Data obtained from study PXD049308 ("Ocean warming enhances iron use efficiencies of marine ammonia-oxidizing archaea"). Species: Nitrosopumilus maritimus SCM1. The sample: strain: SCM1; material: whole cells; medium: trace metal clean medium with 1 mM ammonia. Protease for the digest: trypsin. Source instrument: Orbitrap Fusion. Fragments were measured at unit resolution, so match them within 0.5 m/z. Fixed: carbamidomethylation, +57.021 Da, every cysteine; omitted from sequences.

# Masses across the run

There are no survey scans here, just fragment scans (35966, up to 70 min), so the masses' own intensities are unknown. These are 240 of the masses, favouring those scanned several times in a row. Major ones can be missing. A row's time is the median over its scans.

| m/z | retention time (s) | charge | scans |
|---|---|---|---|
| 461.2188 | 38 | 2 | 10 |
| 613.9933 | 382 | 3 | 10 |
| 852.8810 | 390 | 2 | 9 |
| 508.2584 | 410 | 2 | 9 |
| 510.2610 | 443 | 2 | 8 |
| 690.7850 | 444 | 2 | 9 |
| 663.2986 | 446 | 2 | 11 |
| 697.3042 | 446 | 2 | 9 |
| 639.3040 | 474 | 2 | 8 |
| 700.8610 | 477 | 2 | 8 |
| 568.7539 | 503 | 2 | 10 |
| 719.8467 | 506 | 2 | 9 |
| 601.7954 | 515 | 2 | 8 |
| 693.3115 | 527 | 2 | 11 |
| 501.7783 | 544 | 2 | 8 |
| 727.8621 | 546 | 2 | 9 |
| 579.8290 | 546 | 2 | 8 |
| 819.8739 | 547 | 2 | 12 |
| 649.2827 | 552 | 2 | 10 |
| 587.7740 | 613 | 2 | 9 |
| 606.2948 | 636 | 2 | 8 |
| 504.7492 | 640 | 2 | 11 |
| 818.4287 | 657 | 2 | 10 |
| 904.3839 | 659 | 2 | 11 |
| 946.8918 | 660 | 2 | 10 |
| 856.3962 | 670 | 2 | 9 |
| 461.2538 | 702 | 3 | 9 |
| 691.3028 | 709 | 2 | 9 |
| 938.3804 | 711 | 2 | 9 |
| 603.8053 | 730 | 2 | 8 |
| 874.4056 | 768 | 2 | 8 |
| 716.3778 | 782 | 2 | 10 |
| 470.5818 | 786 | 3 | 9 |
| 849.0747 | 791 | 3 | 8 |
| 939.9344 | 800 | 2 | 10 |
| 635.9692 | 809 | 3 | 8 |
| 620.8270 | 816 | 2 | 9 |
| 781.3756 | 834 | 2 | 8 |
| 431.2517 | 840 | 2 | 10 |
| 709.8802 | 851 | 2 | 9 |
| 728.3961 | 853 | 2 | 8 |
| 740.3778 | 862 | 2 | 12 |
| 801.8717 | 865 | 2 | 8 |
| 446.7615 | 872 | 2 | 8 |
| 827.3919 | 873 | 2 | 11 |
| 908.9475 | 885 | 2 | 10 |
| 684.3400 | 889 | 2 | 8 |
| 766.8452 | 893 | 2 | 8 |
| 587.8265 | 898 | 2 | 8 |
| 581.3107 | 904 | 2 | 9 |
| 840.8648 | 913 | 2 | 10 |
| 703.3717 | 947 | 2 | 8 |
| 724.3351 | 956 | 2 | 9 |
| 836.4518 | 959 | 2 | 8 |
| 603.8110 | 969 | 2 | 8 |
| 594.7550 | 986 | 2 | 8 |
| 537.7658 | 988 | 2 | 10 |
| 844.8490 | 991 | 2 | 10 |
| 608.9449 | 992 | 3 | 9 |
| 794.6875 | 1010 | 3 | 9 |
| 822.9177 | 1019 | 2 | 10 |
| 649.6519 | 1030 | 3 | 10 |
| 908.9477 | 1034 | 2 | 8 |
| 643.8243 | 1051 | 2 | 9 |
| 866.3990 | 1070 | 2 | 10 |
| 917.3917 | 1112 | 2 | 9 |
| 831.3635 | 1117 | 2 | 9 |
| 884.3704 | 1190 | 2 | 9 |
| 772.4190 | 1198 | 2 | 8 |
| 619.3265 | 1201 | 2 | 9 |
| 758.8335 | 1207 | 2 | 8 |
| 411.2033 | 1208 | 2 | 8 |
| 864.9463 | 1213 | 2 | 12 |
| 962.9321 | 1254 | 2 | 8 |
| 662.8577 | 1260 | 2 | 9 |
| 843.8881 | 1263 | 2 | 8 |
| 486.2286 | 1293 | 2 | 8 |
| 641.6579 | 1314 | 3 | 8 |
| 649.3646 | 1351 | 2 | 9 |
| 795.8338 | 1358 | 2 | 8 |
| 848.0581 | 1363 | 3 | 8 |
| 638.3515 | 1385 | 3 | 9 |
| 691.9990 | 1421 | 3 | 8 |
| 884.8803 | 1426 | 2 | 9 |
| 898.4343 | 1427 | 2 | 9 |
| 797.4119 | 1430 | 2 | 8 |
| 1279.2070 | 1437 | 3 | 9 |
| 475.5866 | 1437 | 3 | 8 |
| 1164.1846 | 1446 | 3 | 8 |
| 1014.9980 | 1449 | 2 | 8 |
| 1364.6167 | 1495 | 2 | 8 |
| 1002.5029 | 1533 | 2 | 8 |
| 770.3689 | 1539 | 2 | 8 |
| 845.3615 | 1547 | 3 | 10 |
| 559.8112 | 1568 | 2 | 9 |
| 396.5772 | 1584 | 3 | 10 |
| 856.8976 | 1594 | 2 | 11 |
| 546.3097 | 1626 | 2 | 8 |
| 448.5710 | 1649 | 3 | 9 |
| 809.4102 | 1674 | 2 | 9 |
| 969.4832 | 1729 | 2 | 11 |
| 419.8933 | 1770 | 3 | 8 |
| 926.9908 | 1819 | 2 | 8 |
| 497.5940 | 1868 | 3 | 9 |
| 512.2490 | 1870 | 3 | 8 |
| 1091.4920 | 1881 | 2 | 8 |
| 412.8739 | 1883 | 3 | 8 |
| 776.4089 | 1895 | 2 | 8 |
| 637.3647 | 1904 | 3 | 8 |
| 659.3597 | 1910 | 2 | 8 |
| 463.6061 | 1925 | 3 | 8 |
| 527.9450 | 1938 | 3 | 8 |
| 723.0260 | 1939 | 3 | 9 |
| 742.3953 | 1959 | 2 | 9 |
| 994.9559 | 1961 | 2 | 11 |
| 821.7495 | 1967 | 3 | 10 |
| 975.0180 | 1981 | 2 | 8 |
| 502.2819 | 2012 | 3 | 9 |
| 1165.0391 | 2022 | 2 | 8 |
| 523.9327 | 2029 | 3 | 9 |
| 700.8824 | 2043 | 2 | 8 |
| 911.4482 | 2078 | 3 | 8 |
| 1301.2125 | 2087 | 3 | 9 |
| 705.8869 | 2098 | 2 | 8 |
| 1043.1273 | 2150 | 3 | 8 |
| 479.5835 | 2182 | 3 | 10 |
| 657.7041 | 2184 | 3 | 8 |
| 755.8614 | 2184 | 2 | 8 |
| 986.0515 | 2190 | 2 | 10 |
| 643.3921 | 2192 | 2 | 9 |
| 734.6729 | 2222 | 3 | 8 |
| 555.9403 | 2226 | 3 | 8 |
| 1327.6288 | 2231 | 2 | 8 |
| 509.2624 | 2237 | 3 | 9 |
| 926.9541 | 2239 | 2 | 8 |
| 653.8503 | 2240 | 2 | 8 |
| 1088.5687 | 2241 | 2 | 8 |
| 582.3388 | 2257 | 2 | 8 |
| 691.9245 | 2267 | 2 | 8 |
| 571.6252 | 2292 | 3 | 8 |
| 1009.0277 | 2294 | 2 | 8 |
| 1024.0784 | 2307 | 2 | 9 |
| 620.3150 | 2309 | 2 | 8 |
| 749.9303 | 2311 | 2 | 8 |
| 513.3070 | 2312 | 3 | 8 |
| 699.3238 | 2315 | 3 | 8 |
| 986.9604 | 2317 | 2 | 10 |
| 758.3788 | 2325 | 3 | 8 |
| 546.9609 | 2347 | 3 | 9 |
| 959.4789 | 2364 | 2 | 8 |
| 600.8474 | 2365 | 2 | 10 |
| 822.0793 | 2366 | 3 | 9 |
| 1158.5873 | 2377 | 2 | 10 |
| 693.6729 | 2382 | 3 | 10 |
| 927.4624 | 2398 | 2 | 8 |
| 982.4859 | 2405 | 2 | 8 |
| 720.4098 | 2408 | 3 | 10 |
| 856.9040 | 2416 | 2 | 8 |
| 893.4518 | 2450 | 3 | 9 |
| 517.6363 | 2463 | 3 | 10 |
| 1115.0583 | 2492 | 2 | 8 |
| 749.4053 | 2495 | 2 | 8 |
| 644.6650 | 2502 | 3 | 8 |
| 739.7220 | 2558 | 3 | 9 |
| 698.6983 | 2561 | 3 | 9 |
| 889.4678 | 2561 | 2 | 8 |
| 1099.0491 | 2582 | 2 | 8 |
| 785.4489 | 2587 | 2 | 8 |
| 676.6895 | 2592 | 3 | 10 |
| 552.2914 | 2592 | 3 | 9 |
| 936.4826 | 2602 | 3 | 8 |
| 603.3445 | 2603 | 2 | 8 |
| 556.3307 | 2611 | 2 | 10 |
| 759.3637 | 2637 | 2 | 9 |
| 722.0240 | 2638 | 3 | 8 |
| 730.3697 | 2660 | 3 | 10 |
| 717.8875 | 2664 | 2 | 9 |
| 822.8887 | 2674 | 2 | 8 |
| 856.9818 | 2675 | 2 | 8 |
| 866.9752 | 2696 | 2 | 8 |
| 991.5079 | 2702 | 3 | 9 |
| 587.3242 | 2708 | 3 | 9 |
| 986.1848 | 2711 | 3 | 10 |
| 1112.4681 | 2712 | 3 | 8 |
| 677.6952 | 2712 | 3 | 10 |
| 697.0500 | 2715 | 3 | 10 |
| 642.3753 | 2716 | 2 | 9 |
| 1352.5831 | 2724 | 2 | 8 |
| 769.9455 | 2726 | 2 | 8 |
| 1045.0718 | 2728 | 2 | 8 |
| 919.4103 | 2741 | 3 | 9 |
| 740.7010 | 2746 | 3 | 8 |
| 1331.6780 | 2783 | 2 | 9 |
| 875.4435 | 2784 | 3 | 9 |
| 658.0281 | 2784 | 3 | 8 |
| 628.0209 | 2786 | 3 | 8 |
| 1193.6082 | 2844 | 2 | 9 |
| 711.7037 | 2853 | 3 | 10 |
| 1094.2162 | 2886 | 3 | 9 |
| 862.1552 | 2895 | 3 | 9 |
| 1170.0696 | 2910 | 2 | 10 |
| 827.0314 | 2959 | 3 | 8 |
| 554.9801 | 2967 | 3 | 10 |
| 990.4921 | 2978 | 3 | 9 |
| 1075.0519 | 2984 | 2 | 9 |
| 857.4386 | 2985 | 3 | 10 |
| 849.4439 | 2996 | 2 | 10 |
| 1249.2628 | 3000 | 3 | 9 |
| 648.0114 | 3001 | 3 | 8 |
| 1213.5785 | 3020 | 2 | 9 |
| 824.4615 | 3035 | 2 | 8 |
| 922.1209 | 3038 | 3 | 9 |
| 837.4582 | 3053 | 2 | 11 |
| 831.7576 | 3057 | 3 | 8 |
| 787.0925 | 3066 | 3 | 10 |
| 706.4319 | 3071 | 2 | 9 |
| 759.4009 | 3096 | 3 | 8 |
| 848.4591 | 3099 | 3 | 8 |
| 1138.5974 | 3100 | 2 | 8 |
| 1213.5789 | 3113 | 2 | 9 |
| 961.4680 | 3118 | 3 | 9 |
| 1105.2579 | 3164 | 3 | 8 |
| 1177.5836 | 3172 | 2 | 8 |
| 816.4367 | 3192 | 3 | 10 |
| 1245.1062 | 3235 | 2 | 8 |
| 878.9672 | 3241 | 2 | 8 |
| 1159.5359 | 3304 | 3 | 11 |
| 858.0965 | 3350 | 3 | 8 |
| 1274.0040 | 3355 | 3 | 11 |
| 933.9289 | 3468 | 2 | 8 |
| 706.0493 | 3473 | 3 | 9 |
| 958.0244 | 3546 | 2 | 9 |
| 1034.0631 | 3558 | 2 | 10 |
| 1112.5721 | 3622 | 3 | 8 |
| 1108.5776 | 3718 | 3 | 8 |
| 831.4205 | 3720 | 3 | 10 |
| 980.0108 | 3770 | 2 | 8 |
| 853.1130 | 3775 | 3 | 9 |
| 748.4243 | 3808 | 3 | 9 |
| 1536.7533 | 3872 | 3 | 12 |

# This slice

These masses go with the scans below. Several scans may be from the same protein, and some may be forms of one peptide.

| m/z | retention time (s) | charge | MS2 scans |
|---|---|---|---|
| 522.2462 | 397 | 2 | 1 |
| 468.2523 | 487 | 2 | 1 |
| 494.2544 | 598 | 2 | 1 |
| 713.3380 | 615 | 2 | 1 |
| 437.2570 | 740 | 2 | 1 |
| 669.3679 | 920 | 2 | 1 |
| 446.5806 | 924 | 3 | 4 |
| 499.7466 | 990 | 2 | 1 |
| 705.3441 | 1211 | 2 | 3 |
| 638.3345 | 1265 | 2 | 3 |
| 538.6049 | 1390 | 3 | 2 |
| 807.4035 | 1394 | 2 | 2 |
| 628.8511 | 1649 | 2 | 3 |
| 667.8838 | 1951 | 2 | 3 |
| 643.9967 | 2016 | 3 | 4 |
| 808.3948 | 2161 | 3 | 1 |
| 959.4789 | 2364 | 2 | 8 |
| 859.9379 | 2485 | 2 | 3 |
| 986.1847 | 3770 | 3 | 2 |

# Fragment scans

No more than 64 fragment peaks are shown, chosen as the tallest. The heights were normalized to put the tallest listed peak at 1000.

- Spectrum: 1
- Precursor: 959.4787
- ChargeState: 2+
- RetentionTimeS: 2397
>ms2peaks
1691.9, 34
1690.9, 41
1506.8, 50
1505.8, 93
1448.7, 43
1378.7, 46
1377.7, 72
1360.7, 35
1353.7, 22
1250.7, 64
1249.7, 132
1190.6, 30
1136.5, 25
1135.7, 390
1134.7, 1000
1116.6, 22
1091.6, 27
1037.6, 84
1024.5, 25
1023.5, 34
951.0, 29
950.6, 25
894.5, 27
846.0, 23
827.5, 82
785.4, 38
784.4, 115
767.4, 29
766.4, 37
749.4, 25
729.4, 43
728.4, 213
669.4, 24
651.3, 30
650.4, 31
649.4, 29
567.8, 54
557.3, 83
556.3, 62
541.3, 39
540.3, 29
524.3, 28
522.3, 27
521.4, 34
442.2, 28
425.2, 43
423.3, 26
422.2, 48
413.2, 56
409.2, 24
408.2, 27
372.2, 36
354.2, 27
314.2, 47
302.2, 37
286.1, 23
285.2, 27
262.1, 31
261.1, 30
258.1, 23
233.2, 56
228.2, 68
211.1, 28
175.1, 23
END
Leading candidate: VQGQGAQDPPLVGDFFSR
ID confidence: firm, 99%
Labelled peaks:
- 175.1: y1
- 262.1: y2
- 409.2: y3
- 556.3: y4
- 728.4: y6
- 827.5: y7
- 1037.6: y9
- 1134.7: y10
- 567.8: y10 2+
- 1249.7: y11
- 1377.7: y12
- 1448.7: y13
- 1505.8: y14
- 1690.9: y16
- 846.0: y16 2+
- 228.2: b2
- 285.2: b3
- 413.2: b4
- 541.3: b6
- 669.4: b7
- 784.4: b8
- 1091.6: b11
- 1190.6: b12
- 1116.6: y10-H2O
- 1360.7: y12-NH3
- 211.1: b2-NH3
- 524.3: b6-NH3
- 766.4: b8-H2O
- 442.2: a5
- 729.4: y6 isotope
- 785.4: b8 isotope
- 1135.7: y10 isotope
- 1250.7: y11 isotope
- 1378.7: y12 isotope
- 1506.8: y14 isotope
- 1691.9: y16 isotope

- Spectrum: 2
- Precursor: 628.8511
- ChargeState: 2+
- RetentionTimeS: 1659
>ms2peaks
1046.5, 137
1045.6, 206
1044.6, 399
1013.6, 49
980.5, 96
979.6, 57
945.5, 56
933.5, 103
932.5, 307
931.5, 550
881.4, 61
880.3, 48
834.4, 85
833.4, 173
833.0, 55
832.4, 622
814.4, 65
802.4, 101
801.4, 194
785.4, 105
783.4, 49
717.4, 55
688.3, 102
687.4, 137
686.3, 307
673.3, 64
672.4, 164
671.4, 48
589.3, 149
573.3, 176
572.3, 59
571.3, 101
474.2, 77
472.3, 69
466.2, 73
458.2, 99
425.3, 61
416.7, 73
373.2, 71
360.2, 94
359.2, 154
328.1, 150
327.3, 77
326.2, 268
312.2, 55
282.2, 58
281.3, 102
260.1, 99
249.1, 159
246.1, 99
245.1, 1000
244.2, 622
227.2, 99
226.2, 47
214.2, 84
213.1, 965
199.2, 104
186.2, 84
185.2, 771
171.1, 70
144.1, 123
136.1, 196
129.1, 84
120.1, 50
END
Leading candidate: VLIVCVVDDPK
ID confidence: firm, 99%
Labelled peaks:
- 244.2: y2
- 359.2: y3
- 474.2: y4
- 573.3: y5
- 672.4: y6
- 832.4: y7
- 416.7: y7 2+
- 931.5: y8
- 466.2: y8 2+
- 1044.6: y9
- 213.1: b2
- 326.2: b3
- 425.3: b4
- 783.4: b7
- 1013.6: b9
- 129.1: y1-H2O
- 226.2: y2-H2O
- 227.2: y2-NH3
- 814.4: y7-H2O
- 185.2: a2
- 673.3: y6 isotope
- 932.5: y8 isotope
- 1045.6: y9 isotope

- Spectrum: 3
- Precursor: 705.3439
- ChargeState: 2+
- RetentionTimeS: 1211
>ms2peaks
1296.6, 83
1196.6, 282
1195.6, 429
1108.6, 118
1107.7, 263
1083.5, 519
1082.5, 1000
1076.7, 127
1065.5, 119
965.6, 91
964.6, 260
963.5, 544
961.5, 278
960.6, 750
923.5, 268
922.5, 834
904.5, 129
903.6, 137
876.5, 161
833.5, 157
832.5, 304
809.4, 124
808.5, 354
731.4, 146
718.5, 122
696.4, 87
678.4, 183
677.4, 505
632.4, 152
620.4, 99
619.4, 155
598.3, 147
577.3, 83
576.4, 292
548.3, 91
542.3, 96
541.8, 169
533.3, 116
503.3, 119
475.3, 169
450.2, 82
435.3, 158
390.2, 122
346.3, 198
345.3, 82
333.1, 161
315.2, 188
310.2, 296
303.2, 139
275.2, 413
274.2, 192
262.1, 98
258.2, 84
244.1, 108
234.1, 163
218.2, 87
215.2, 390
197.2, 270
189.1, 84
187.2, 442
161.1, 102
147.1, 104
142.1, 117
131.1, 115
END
Leading candidate: LTLCNMTTEAGAK
ID confidence: firm, 99%
Labelled peaks:
- 147.1: y1
- 218.2: y2
- 275.2: y3
- 346.3: y4
- 475.3: y5
- 576.4: y6
- 677.4: y7
- 808.5: y8
- 922.5: y9
- 1082.5: y10
- 541.8: y10 2+
- 1195.6: y11
- 598.3: y11 2+
- 1296.6: y12
- 215.2: b2
- 258.2: y3-NH3
- 1065.5: y10-NH3
- 197.2: b2-H2O
- 310.2: b3-H2O
- 187.2: a2
- 696.4: parent-H2O 2+
- 577.3: y6 isotope
- 678.4: y7 isotope
- 809.4: y8 isotope
- 923.5: y9 isotope
- 1083.5: y10 isotope
- 1196.6: y11 isotope

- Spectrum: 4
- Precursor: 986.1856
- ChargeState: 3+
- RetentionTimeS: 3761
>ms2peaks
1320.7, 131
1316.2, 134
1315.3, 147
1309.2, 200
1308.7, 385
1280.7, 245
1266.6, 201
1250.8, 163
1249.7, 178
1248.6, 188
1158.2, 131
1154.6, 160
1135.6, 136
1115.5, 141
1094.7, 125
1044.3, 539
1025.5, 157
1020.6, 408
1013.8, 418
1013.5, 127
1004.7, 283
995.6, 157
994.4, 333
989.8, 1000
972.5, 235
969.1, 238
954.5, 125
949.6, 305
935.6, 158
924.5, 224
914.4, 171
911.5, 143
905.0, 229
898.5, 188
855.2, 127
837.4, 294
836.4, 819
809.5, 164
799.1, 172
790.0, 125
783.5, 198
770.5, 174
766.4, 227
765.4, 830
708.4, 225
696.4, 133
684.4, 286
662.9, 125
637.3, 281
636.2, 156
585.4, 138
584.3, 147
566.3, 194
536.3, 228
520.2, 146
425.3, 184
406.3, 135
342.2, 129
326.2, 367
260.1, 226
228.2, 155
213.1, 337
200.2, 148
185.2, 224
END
Relative to scan 2, the neutral mass is about 1699.85 Da heavier. The peaks in common include that scan's b2, b3, b4, b7 and b9. Moved by the same mass, divided by the ion's charge: scan 2's y7 2+ to 1266.6 (y24 2+ here).
Leading candidate: VLIVCVVDDPKLDEILDAIAGAACTGTK
ID confidence: firm, 99%
Labelled peaks:
- 406.3: y4
- 566.3: y5
- 637.3: y6
- 708.4: y7
- 765.4: y8
- 836.4: y9
- 949.6: y10
- 1020.6: y11
- 1135.6: y12
- 1248.6: y13
- 972.5: y19 2+
- 1266.6: y24 2+
- 213.1: b2
- 326.2: b3
- 425.3: b4
- 684.4: b6
- 783.5: b7
- 898.5: b8
- 1013.5: b9
- 855.2: b15 2+
- 911.5: b16 2+
- 969.1: b17 2+
- 1004.7: b18 2+
- 185.2: a2
- 766.4: y8 isotope
- 837.4: y9 isotope
- 1249.7: y13 isotope

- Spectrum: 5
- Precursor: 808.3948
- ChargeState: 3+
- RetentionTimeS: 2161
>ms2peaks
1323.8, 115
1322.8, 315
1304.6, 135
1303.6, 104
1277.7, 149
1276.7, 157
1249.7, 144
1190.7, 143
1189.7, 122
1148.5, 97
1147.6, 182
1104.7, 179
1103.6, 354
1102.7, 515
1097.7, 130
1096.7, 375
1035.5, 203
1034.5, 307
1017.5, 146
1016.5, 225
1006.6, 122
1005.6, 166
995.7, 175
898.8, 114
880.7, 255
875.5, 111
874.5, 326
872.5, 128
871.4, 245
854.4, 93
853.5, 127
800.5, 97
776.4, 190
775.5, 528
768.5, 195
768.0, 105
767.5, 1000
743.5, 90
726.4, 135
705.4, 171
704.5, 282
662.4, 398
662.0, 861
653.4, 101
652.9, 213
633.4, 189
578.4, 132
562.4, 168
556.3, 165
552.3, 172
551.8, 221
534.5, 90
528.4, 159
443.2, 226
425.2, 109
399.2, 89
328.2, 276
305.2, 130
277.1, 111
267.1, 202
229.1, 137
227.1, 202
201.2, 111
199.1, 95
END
Leading candidate: MGHVESETYLSSPMVAAASAVTGK
ID confidence: firm, 99%
Labelled peaks:
- 305.2: y3
- 562.4: y6
- 633.4: y7
- 704.5: y8
- 775.5: y9
- 874.5: y10
- 1005.6: y11
- 1102.7: y12
- 551.8: y12 2+
- 1189.7: y13
- 1276.7: y14
- 425.2: b4
- 871.4: b8
- 1034.5: b9
- 1147.6: b10
- 853.5: b8-H2O
- 1016.5: b9-H2O
- 1303.6: b12-H2O
- 776.4: y9 isotope
- 872.5: b8 isotope
- 875.5: y10 isotope
- 1006.6: y11 isotope
- 1017.5: b9-H2O isotope
- 1035.5: b9 isotope
- 1103.6: y12 isotope
- 1148.5: b10 isotope
- 1277.7: y14 isotope

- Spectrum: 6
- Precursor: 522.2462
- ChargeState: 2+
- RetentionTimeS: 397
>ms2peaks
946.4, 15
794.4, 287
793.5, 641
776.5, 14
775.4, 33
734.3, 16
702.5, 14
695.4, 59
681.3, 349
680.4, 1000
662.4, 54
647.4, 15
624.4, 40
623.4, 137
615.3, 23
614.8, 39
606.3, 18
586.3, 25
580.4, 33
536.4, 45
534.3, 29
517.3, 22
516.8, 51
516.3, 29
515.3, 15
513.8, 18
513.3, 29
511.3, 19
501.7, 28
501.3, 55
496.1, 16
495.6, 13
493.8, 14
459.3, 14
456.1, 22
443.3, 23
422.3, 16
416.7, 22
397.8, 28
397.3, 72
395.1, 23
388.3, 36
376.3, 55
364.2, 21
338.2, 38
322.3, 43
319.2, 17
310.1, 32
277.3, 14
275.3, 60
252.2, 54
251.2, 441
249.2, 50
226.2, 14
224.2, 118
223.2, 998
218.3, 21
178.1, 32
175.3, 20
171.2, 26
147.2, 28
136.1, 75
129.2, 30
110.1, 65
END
Leading candidate: SYIGSCTGAK
ID confidence: firm, 99%
Labelled peaks:
- 147.2: y1
- 218.3: y2
- 275.3: y3
- 376.3: y4
- 536.4: y5
- 623.4: y6
- 680.4: y7
- 793.5: y8
- 397.3: y8 2+
- 251.2: b2
- 364.2: b3
- 129.2: y1-H2O
- 662.4: y7-H2O
- 775.4: y8-H2O
- 223.2: a2
- 513.3: parent-H2O 2+
- 136.1: imm(Y)
- 624.4: y6 isotope
- 681.3: y7 isotope
- 794.4: y8 isotope

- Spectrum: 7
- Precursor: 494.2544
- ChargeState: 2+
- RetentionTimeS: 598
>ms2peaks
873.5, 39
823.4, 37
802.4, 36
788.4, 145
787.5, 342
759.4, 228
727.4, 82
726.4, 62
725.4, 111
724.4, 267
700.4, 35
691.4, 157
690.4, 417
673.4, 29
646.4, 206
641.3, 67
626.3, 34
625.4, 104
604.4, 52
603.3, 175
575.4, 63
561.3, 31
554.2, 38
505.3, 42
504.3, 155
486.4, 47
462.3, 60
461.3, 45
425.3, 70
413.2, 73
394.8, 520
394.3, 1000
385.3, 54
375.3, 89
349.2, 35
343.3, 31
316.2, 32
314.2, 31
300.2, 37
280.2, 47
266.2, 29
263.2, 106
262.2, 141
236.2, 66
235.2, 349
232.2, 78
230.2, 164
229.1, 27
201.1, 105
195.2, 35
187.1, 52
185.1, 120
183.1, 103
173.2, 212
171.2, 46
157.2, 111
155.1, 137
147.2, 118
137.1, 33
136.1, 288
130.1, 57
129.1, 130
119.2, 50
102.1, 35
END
Leading candidate: EAPSVELDK
ID confidence: firm, 99%
Labelled peaks:
- 147.2: y1
- 262.2: y2
- 375.3: y3
- 504.3: y4
- 603.3: y5
- 690.4: y6
- 787.5: y7
- 394.3: y7 2+
- 201.1: b2
- 385.3: b4
- 726.4: b7
- 129.1: y1-H2O
- 486.4: y4-H2O
- 673.4: y6-NH3
- 183.1: b2-H2O
- 280.2: b3-H2O
- 823.4: b8-H2O
- 102.1: a1
- 173.2: a2
- 505.3: y4 isotope
- 604.4: y5 isotope
- 691.4: y6 isotope
- 788.4: y7 isotope

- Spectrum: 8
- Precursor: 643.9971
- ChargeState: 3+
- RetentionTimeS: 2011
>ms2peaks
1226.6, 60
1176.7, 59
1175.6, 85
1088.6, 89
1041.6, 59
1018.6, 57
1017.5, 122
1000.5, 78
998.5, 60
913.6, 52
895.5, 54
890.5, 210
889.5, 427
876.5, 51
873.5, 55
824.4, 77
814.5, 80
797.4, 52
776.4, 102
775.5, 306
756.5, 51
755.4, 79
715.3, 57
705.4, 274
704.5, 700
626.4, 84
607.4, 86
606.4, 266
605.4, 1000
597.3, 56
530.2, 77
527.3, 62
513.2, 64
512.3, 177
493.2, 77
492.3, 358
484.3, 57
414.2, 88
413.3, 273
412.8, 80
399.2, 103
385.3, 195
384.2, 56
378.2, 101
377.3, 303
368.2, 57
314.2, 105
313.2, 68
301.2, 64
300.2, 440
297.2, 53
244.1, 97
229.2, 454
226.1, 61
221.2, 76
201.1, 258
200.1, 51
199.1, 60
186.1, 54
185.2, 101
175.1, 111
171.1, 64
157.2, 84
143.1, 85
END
Leading candidate: VEAIVNESAQNAVIDAMR
ID confidence: firm, 99%
Labelled peaks:
- 175.1: y1
- 377.3: y3
- 492.3: y4
- 605.4: y5
- 704.5: y6
- 775.5: y7
- 889.5: y8
- 1017.5: y9
- 1088.6: y10
- 1175.6: y11
- 229.2: b2
- 300.2: b3
- 413.3: b4
- 512.3: b5
- 626.4: b6
- 755.4: b7
- 913.6: b9
- 1041.6: b10
- 1226.6: b12
- 157.2: y1-H2O
- 1000.5: y9-NH3
- 824.4: b8-H2O
- 895.5: b9-H2O
- 201.1: a2
- 385.3: a4
- 484.3: a5
- 814.5: a8
- 378.2: y3 isotope
- 414.2: b4 isotope
- 493.2: y4 isotope
- 513.2: b5 isotope
- 606.4: y5 isotope
- 705.4: y6 isotope
- 776.4: y7 isotope
- 890.5: y8 isotope
- 1018.6: y9 isotope
- 1176.7: y11 isotope

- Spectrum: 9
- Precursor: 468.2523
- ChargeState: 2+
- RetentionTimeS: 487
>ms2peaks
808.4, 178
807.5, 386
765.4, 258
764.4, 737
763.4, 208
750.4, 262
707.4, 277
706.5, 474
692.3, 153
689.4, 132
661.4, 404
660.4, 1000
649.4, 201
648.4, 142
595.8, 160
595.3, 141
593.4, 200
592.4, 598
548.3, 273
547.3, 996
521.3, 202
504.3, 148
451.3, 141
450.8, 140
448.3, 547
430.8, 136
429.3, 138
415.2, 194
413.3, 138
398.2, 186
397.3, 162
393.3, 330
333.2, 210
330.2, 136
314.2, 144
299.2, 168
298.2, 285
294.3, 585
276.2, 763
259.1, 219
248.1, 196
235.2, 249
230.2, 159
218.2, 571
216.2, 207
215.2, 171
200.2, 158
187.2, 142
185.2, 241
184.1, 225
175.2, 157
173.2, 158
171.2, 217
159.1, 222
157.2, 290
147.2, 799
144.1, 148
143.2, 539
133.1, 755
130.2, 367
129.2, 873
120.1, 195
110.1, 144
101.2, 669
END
Leading candidate: GATNAQVFK
ID confidence: firm, 99%
Labelled peaks:
- 147.2: y1
- 294.3: y2
- 393.3: y3
- 521.3: y4
- 592.4: y5
- 706.5: y6
- 807.5: y7
- 230.2: b3
- 415.2: b5
- 276.2: y2-H2O
- 504.3: y4-NH3
- 689.4: y6-NH3
- 397.3: b5-H2O
- 398.2: b5-NH3
- 101.2: a2
- 129.2: b2 or y1-H2O
- 120.1: imm(F)
- 593.4: y5 isotope
- 707.4: y6 isotope
- 808.4: y7 isotope

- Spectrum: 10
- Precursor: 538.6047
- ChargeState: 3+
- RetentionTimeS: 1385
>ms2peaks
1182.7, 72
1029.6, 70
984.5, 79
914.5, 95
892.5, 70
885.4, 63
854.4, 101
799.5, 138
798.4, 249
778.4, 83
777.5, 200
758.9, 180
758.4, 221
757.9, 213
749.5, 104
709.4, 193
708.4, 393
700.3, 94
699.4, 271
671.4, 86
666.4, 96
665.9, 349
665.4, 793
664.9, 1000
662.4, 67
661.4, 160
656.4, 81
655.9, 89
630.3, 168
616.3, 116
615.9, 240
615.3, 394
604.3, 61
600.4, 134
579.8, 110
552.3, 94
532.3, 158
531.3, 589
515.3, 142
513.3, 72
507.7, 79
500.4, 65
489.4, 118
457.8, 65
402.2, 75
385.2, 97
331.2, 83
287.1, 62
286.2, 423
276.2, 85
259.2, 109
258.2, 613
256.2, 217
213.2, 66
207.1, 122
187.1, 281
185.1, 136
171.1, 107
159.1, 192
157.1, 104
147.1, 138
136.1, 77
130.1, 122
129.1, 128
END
Leading candidate: VWVAEDHFVPSAEK
ID confidence: firm, 99%
Labelled peaks:
- 147.1: y1
- 276.2: y2
- 531.3: y5
- 630.3: y6
- 777.5: y7
- 914.5: y8
- 457.8: y8 2+
- 1029.6: y9
- 515.3: y9 2+
- 579.8: y10 2+
- 615.3: y11 2+
- 664.9: y12 2+
- 757.9: y13 2+
- 286.2: b2
- 385.2: b3
- 984.5: b8
- 129.1: y1-H2O
- 513.3: y5-H2O
- 655.9: y12-H2O 2+
- 258.2: a2
- 159.1: imm(W)
- 532.3: y5 isotope
- 778.4: y7 isotope

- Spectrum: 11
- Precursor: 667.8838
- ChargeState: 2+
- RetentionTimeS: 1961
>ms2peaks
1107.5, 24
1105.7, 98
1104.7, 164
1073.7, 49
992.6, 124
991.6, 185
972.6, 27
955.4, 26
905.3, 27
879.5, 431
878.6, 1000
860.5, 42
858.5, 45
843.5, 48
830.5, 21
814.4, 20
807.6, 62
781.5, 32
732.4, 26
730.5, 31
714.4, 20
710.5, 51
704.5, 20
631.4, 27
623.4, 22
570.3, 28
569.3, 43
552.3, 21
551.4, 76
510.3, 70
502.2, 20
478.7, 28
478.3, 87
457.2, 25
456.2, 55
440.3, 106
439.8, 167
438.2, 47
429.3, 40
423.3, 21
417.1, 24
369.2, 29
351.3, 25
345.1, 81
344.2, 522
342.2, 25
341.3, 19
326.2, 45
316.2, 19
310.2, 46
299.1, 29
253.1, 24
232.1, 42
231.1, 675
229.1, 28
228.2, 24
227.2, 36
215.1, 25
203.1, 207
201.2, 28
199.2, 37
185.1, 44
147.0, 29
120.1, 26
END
Leading candidate: TEILPASISIYK
ID confidence: firm, 99%
Labelled peaks:
- 147.0: y1
- 310.2: y2
- 423.3: y3
- 510.3: y4
- 623.4: y5
- 710.5: y6
- 781.5: y7
- 878.6: y8
- 439.8: y8 2+
- 991.6: y9
- 1104.7: y10
- 231.1: b2
- 344.2: b3
- 860.5: y8-H2O
- 326.2: b3-H2O
- 807.6: b8-H2O
- 203.1: a2
- 316.2: a3
- 429.3: a4
- 879.5: y8 isotope
- 992.6: y9 isotope
- 1105.7: y10 isotope

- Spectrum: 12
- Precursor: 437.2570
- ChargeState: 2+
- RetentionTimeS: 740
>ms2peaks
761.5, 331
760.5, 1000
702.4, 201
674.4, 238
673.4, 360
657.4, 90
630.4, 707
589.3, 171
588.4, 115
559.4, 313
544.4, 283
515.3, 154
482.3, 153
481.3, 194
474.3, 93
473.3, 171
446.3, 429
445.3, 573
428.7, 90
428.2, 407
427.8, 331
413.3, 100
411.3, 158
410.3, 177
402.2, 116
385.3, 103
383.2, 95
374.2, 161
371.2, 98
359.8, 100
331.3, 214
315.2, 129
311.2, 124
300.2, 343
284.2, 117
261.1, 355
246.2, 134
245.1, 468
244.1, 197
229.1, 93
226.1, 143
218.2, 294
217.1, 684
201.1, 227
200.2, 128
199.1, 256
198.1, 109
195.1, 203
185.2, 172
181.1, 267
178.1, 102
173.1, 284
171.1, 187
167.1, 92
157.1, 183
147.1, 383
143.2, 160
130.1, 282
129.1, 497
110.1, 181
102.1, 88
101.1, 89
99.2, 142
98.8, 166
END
Leading candidate: ISAENIVK
ID confidence: firm, 99%
Labelled peaks:
- 147.1: y1
- 473.3: y4
- 673.4: y6
- 760.5: y7
- 201.1: b2
- 515.3: b5
- 129.1: y1-H2O
- 383.2: b4-H2O
- 173.1: a2
- 244.1: a3
- 428.2: parent-H2O 2+
- 761.5: y7 isotope

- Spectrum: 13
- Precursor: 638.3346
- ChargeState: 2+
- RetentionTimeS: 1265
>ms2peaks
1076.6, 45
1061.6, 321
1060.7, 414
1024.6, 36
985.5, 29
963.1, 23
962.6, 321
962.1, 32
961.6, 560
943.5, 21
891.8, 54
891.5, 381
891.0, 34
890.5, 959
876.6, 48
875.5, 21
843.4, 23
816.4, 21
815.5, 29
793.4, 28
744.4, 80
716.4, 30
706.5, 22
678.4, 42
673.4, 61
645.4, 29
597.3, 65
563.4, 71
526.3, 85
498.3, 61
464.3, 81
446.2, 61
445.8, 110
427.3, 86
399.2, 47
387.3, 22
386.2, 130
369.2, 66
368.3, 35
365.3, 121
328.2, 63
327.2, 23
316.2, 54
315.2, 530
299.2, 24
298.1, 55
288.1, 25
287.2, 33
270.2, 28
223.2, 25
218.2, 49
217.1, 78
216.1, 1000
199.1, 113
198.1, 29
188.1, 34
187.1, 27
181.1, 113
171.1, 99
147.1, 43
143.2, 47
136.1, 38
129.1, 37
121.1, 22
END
Leading candidate: SQVAPDDVVFAK
ID confidence: firm, 99%
Labelled peaks:
- 147.1: y1
- 218.2: y2
- 365.3: y3
- 464.3: y4
- 563.4: y5
- 678.4: y6
- 793.4: y7
- 890.5: y8
- 445.8: y8 2+
- 961.6: y9
- 1060.7: y10
- 216.1: b2
- 315.2: b3
- 386.2: b4
- 129.1: y1-H2O
- 943.5: y9-H2O
- 198.1: b2-H2O
- 199.1: b2-NH3
- 298.1: b3-NH3
- 368.3: b4-H2O
- 369.2: b4-NH3
- 188.1: a2
- 287.2: a3
- 387.3: b4 isotope
- 1061.6: y10 isotope

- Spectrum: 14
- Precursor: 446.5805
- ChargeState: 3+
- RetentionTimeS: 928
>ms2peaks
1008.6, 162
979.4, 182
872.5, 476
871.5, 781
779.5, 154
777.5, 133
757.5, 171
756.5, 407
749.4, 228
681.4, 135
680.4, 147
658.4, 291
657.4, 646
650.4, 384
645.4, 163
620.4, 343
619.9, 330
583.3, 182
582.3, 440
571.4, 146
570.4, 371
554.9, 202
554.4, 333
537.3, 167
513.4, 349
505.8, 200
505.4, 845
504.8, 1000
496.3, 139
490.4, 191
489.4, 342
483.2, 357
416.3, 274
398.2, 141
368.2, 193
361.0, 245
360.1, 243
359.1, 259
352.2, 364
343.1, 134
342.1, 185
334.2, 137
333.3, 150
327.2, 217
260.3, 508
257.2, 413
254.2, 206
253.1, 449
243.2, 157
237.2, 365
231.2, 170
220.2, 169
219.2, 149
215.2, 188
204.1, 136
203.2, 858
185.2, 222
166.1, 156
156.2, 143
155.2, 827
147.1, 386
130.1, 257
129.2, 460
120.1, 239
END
Leading candidate: VMVHDVSGPGVLK
ID confidence: firm, 99%
Labelled peaks:
- 147.1: y1
- 260.3: y2
- 416.3: y4
- 513.4: y5
- 257.2: y5 2+
- 570.4: y6
- 657.4: y7
- 756.5: y8
- 871.5: y9
- 1008.6: y10
- 504.8: y10 2+
- 554.4: y11 2+
- 619.9: y12 2+
- 231.2: b2
- 582.3: b5
- 979.4: b10
- 129.2: y1-H2O
- 243.2: y2-NH3
- 203.2: a2
- 571.4: y6 isotope
- 583.3: b5 isotope
- 658.4: y7 isotope
- 757.5: y8 isotope
- 872.5: y9 isotope

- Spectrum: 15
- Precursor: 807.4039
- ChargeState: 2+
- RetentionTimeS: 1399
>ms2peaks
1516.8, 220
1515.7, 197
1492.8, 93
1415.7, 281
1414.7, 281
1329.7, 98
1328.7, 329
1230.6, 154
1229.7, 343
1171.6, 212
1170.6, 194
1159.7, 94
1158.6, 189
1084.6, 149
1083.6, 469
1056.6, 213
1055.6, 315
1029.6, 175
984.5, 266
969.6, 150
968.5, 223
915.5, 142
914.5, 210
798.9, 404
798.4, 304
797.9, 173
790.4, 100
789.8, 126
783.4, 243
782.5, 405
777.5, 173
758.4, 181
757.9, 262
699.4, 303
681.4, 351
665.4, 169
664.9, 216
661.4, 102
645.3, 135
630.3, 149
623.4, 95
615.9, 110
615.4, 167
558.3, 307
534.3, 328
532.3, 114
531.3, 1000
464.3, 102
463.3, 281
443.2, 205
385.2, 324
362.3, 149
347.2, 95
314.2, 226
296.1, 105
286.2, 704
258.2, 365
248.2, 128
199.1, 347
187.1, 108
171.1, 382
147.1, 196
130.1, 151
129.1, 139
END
Same neutral mass as scan 10, in a different charge state and at about the same time. Recurring here: scan 10's y5, y6, y7, y8, y9, y11 2+, y12 2+ and y13 2+.
Leading candidate: VWVAEDHFVPSAEK
ID confidence: firm, 99%
Labelled peaks:
- 147.1: y1
- 347.2: y3
- 531.3: y5
- 630.3: y6
- 777.5: y7
- 914.5: y8
- 1029.6: y9
- 1158.6: y10
- 1229.7: y11
- 615.4: y11 2+
- 1328.7: y12
- 664.9: y12 2+
- 757.9: y13 2+
- 286.2: b2
- 385.2: b3
- 984.5: b8
- 1083.6: b9
- 129.1: y1-H2O
- 130.1: y1-NH3
- 258.2: a2
- 798.4: parent-H2O 2+
- 532.3: y5 isotope
- 915.5: y8 isotope
- 1084.6: b9 isotope
- 1159.7: y10 isotope
- 1230.6: y11 isotope
- 1329.7: y12 isotope

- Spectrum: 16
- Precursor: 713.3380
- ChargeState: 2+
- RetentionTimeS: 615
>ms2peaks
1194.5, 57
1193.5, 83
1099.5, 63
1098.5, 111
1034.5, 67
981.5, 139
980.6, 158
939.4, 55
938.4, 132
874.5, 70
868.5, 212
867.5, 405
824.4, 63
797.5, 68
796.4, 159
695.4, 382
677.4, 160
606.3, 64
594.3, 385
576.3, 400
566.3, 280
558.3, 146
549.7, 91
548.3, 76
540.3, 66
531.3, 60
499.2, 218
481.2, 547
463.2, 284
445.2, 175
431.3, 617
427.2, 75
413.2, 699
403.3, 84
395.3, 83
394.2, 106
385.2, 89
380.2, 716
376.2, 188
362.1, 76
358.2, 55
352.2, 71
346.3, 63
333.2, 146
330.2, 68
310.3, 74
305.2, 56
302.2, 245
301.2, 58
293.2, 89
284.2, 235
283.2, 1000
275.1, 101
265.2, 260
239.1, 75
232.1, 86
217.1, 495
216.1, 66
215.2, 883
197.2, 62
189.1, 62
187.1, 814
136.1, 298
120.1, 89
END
Against scan 3, the neutral mass is about 15.99 Da heavier. Recurring here: that scan's b2, y3, y4, y6 and y7. Shifted by that mass, divided by the ion's charge: scan 3's y8 to 824.4, y9 to 938.4, y10 to 1098.5, y10 2+ to 549.7, y11 2+ to 606.3.
Leading candidate: LTLCNM(ox)TTEAGAK
ID confidence: firm, 99%
Labelled peaks:
- 275.1: y3
- 346.3: y4
- 576.3: y6
- 677.4: y7
- 824.4: y8
- 938.4: y9
- 1098.5: y10
- 549.7: y10 2+
- 606.3: y11 2+
- 215.2: b2
- 558.3: y6-H2O
- 330.2: y7-H2O 2+
- 1193.5: y11-H2O
- 197.2: b2-H2O
- 310.3: b3-H2O
- 187.1: a2
- 939.4: y9 isotope
- 1099.5: y10 isotope

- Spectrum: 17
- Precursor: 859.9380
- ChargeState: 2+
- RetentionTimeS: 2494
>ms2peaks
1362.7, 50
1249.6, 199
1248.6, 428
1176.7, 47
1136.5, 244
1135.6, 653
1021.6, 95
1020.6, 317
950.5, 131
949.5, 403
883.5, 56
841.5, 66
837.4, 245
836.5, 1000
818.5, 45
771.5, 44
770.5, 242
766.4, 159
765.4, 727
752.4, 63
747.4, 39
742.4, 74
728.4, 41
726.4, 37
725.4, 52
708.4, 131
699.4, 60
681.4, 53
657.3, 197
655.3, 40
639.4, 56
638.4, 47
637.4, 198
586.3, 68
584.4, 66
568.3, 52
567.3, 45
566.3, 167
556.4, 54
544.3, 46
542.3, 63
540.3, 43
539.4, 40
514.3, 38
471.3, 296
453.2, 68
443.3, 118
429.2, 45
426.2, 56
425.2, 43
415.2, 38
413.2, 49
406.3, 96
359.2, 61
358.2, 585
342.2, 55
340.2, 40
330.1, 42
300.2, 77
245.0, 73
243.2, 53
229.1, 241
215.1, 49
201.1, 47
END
Against scan 4, this peptide measures about 1237.67 Da lighter. The peaks in common include that scan's y6, y7, y8, y9, y10, y11, y12 and y13.
Leading candidate: LDEILDAIAGAACTGTK
ID confidence: firm, 99%
Labelled peaks:
- 406.3: y4
- 566.3: y5
- 637.4: y6
- 708.4: y7
- 765.4: y8
- 836.5: y9
- 949.5: y10
- 1020.6: y11
- 1135.6: y12
- 1248.6: y13
- 229.1: b2
- 358.2: b3
- 471.3: b4
- 584.4: b5
- 699.4: b6
- 770.5: b7
- 883.5: b8
- 747.4: y8-H2O
- 818.5: y9-H2O
- 340.2: b3-H2O
- 453.2: b4-H2O
- 752.4: b7-H2O
- 201.1: a2
- 330.1: a3
- 443.3: a4
- 556.4: a5
- 742.4: a7
- 359.2: b3 isotope
- 638.4: y6 isotope
- 766.4: y8 isotope
- 771.5: b7 isotope
- 837.4: y9 isotope
- 950.5: y10 isotope
- 1021.6: y11 isotope
- 1136.5: y12 isotope
- 1249.6: y13 isotope

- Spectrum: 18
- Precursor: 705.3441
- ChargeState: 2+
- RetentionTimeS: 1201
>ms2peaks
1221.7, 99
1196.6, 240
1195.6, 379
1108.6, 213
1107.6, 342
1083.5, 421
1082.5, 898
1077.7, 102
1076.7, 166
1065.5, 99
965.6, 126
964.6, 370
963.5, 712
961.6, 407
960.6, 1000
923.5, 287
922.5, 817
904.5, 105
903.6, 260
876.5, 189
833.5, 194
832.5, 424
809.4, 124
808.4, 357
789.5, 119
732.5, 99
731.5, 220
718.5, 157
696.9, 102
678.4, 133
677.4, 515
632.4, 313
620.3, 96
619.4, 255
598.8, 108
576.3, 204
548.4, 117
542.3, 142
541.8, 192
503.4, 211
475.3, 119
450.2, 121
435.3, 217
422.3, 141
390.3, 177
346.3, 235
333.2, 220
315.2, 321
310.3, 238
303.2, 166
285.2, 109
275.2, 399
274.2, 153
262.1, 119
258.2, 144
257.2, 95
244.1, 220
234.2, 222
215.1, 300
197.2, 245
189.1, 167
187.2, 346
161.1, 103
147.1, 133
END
Same precursor as scan 3 and at about the same time. Shared peaks include that scan's y5, y6, y7, y8, y9, y10, y10 2+ and y11.
Leading candidate: LTLCNMTTEAGAK
ID confidence: firm, 99%
Labelled peaks:
- 147.1: y1
- 275.2: y3
- 346.3: y4
- 475.3: y5
- 576.3: y6
- 677.4: y7
- 808.4: y8
- 922.5: y9
- 1082.5: y10
- 541.8: y10 2+
- 1195.6: y11
- 215.1: b2
- 257.2: y3-H2O
- 258.2: y3-NH3
- 1065.5: y10-NH3
- 197.2: b2-H2O
- 310.3: b3-H2O
- 187.2: a2
- 678.4: y7 isotope
- 809.4: y8 isotope
- 923.5: y9 isotope
- 1083.5: y10 isotope
- 1196.6: y11 isotope

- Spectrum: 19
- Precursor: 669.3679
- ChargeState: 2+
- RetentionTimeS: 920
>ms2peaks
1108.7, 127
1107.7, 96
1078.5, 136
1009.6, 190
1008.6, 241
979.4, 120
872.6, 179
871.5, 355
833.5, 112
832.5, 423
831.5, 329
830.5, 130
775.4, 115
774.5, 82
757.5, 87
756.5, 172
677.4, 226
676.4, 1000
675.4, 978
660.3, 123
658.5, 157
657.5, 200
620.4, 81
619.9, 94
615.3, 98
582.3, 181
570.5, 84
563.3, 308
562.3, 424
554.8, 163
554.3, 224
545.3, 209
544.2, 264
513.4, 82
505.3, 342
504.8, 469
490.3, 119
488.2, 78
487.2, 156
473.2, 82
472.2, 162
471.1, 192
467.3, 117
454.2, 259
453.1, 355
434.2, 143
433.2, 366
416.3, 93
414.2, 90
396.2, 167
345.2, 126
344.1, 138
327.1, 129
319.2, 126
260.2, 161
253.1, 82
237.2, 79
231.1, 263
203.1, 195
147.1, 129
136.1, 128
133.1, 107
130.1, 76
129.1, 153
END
Same neutral mass as scan 14, in a different charge state and at about the same time. The peaks in common include scan 14's y5, y6, y7, y8, y9, y10, y10 2+ and y12 2+.
Leading candidate: VMVHDVSGPGVLK
ID confidence: firm, 99%
Labelled peaks:
- 147.1: y1
- 260.2: y2
- 416.3: y4
- 513.4: y5
- 570.5: y6
- 657.5: y7
- 756.5: y8
- 871.5: y9
- 1008.6: y10
- 504.8: y10 2+
- 1107.7: y11
- 619.9: y12 2+
- 231.1: b2
- 467.3: b4
- 582.3: b5
- 979.4: b10
- 1078.5: b11
- 129.1: y1-H2O
- 203.1: a2
- 554.3: a5 or y11 2+
- 660.3: parent-H2O 2+
- 757.5: y8 isotope
- 872.6: y9 isotope
- 1009.6: y10 isotope

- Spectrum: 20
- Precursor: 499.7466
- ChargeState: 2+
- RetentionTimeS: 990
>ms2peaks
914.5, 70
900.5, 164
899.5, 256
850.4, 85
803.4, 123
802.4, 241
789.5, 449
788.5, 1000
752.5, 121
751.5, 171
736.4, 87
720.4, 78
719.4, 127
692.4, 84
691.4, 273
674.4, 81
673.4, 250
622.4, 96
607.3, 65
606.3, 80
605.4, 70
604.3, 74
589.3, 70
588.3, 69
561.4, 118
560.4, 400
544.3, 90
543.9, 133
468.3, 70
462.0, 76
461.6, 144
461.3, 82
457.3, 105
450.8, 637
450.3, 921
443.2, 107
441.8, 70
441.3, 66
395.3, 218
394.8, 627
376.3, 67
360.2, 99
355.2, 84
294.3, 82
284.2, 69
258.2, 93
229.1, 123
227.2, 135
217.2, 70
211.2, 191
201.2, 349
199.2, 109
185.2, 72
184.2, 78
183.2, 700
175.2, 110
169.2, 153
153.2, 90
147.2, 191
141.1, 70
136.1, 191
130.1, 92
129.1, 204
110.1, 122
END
Leading candidate: VPETDYFK
ID confidence: firm, 99%
Labelled peaks:
- 147.2: y1
- 294.3: y2
- 457.3: y3
- 673.4: y5
- 802.4: y6
- 899.5: y7
- 450.3: y7 2+
- 129.1: y1-H2O
- 441.3: y7-H2O 2+
- 169.2: a2
- 136.1: imm(Y)
- 674.4: y5 isotope
- 803.4: y6 isotope
- 900.5: y7 isotope

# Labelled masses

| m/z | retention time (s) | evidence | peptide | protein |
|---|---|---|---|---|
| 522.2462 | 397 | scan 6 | SYIGSCTGAK | leuC |
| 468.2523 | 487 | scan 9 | GATNAQVFK | leuC |
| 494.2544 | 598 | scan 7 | EAPSVELDK | leuC |
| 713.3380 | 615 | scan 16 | LTLCNM(ox)TTEAGAK | leuC |
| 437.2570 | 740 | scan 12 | ISAENIVK | leuC |
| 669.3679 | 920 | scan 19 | VMVHDVSGPGVLK | leuC |
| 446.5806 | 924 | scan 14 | VMVHDVSGPGVLK | leuC |
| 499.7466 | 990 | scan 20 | VPETDYFK | leuC |
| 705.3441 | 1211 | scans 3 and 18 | LTLCNMTTEAGAK | leuC |
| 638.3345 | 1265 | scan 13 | SQVAPDDVVFAK | leuC |
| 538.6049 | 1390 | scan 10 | VWVAEDHFVPSAEK | leuC |
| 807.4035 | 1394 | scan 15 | VWVAEDHFVPSAEK | leuC |
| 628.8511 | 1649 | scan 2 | VLIVCVVDDPK | Nitrogen regulatory protein P-II (A9A2H4) |
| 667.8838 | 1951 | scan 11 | TEILPASISIYK | leuC |
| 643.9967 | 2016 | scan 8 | VEAIVNESAQNAVIDAMR | Nitrogen regulatory protein P-II (A9A2H4) |
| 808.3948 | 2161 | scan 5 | MGHVESETYLSSPMVAAASAVTGK | leuC |
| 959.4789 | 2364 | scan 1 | VQGQGAQDPPLVGDFFSR | Nitrogen regulatory protein P-II (A9A2H4) |
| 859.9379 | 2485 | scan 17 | LDEILDAIAGAACTGTK | Nitrogen regulatory protein P-II (A9A2H4) |
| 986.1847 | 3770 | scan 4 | VLIVCVVDDPKLDEILDAIAGAACTGTK | Nitrogen regulatory protein P-II (A9A2H4) |

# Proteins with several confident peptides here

- Scans 1, 2, 4, 8 and 17: 5 peptides of Nitrogen regulatory protein P-II (Nmar_1317, A9A2H4). These scans cover residues 4-21 and 33-78 of its 104 residues.
- Scans 3, 5, 6, 7, 9, 10, 11, 12, 13, 14, 15, 16, 18, 19 and 20: 11 peptides of 3-isopropylmalate dehydratase large subunit (leuC, A9A5B7). These scans cover residues 15-26, 30-42, 63-84, 162-169, 217-229, 247-255, 291-309, 329-340 and 392-415 of its 422 residues.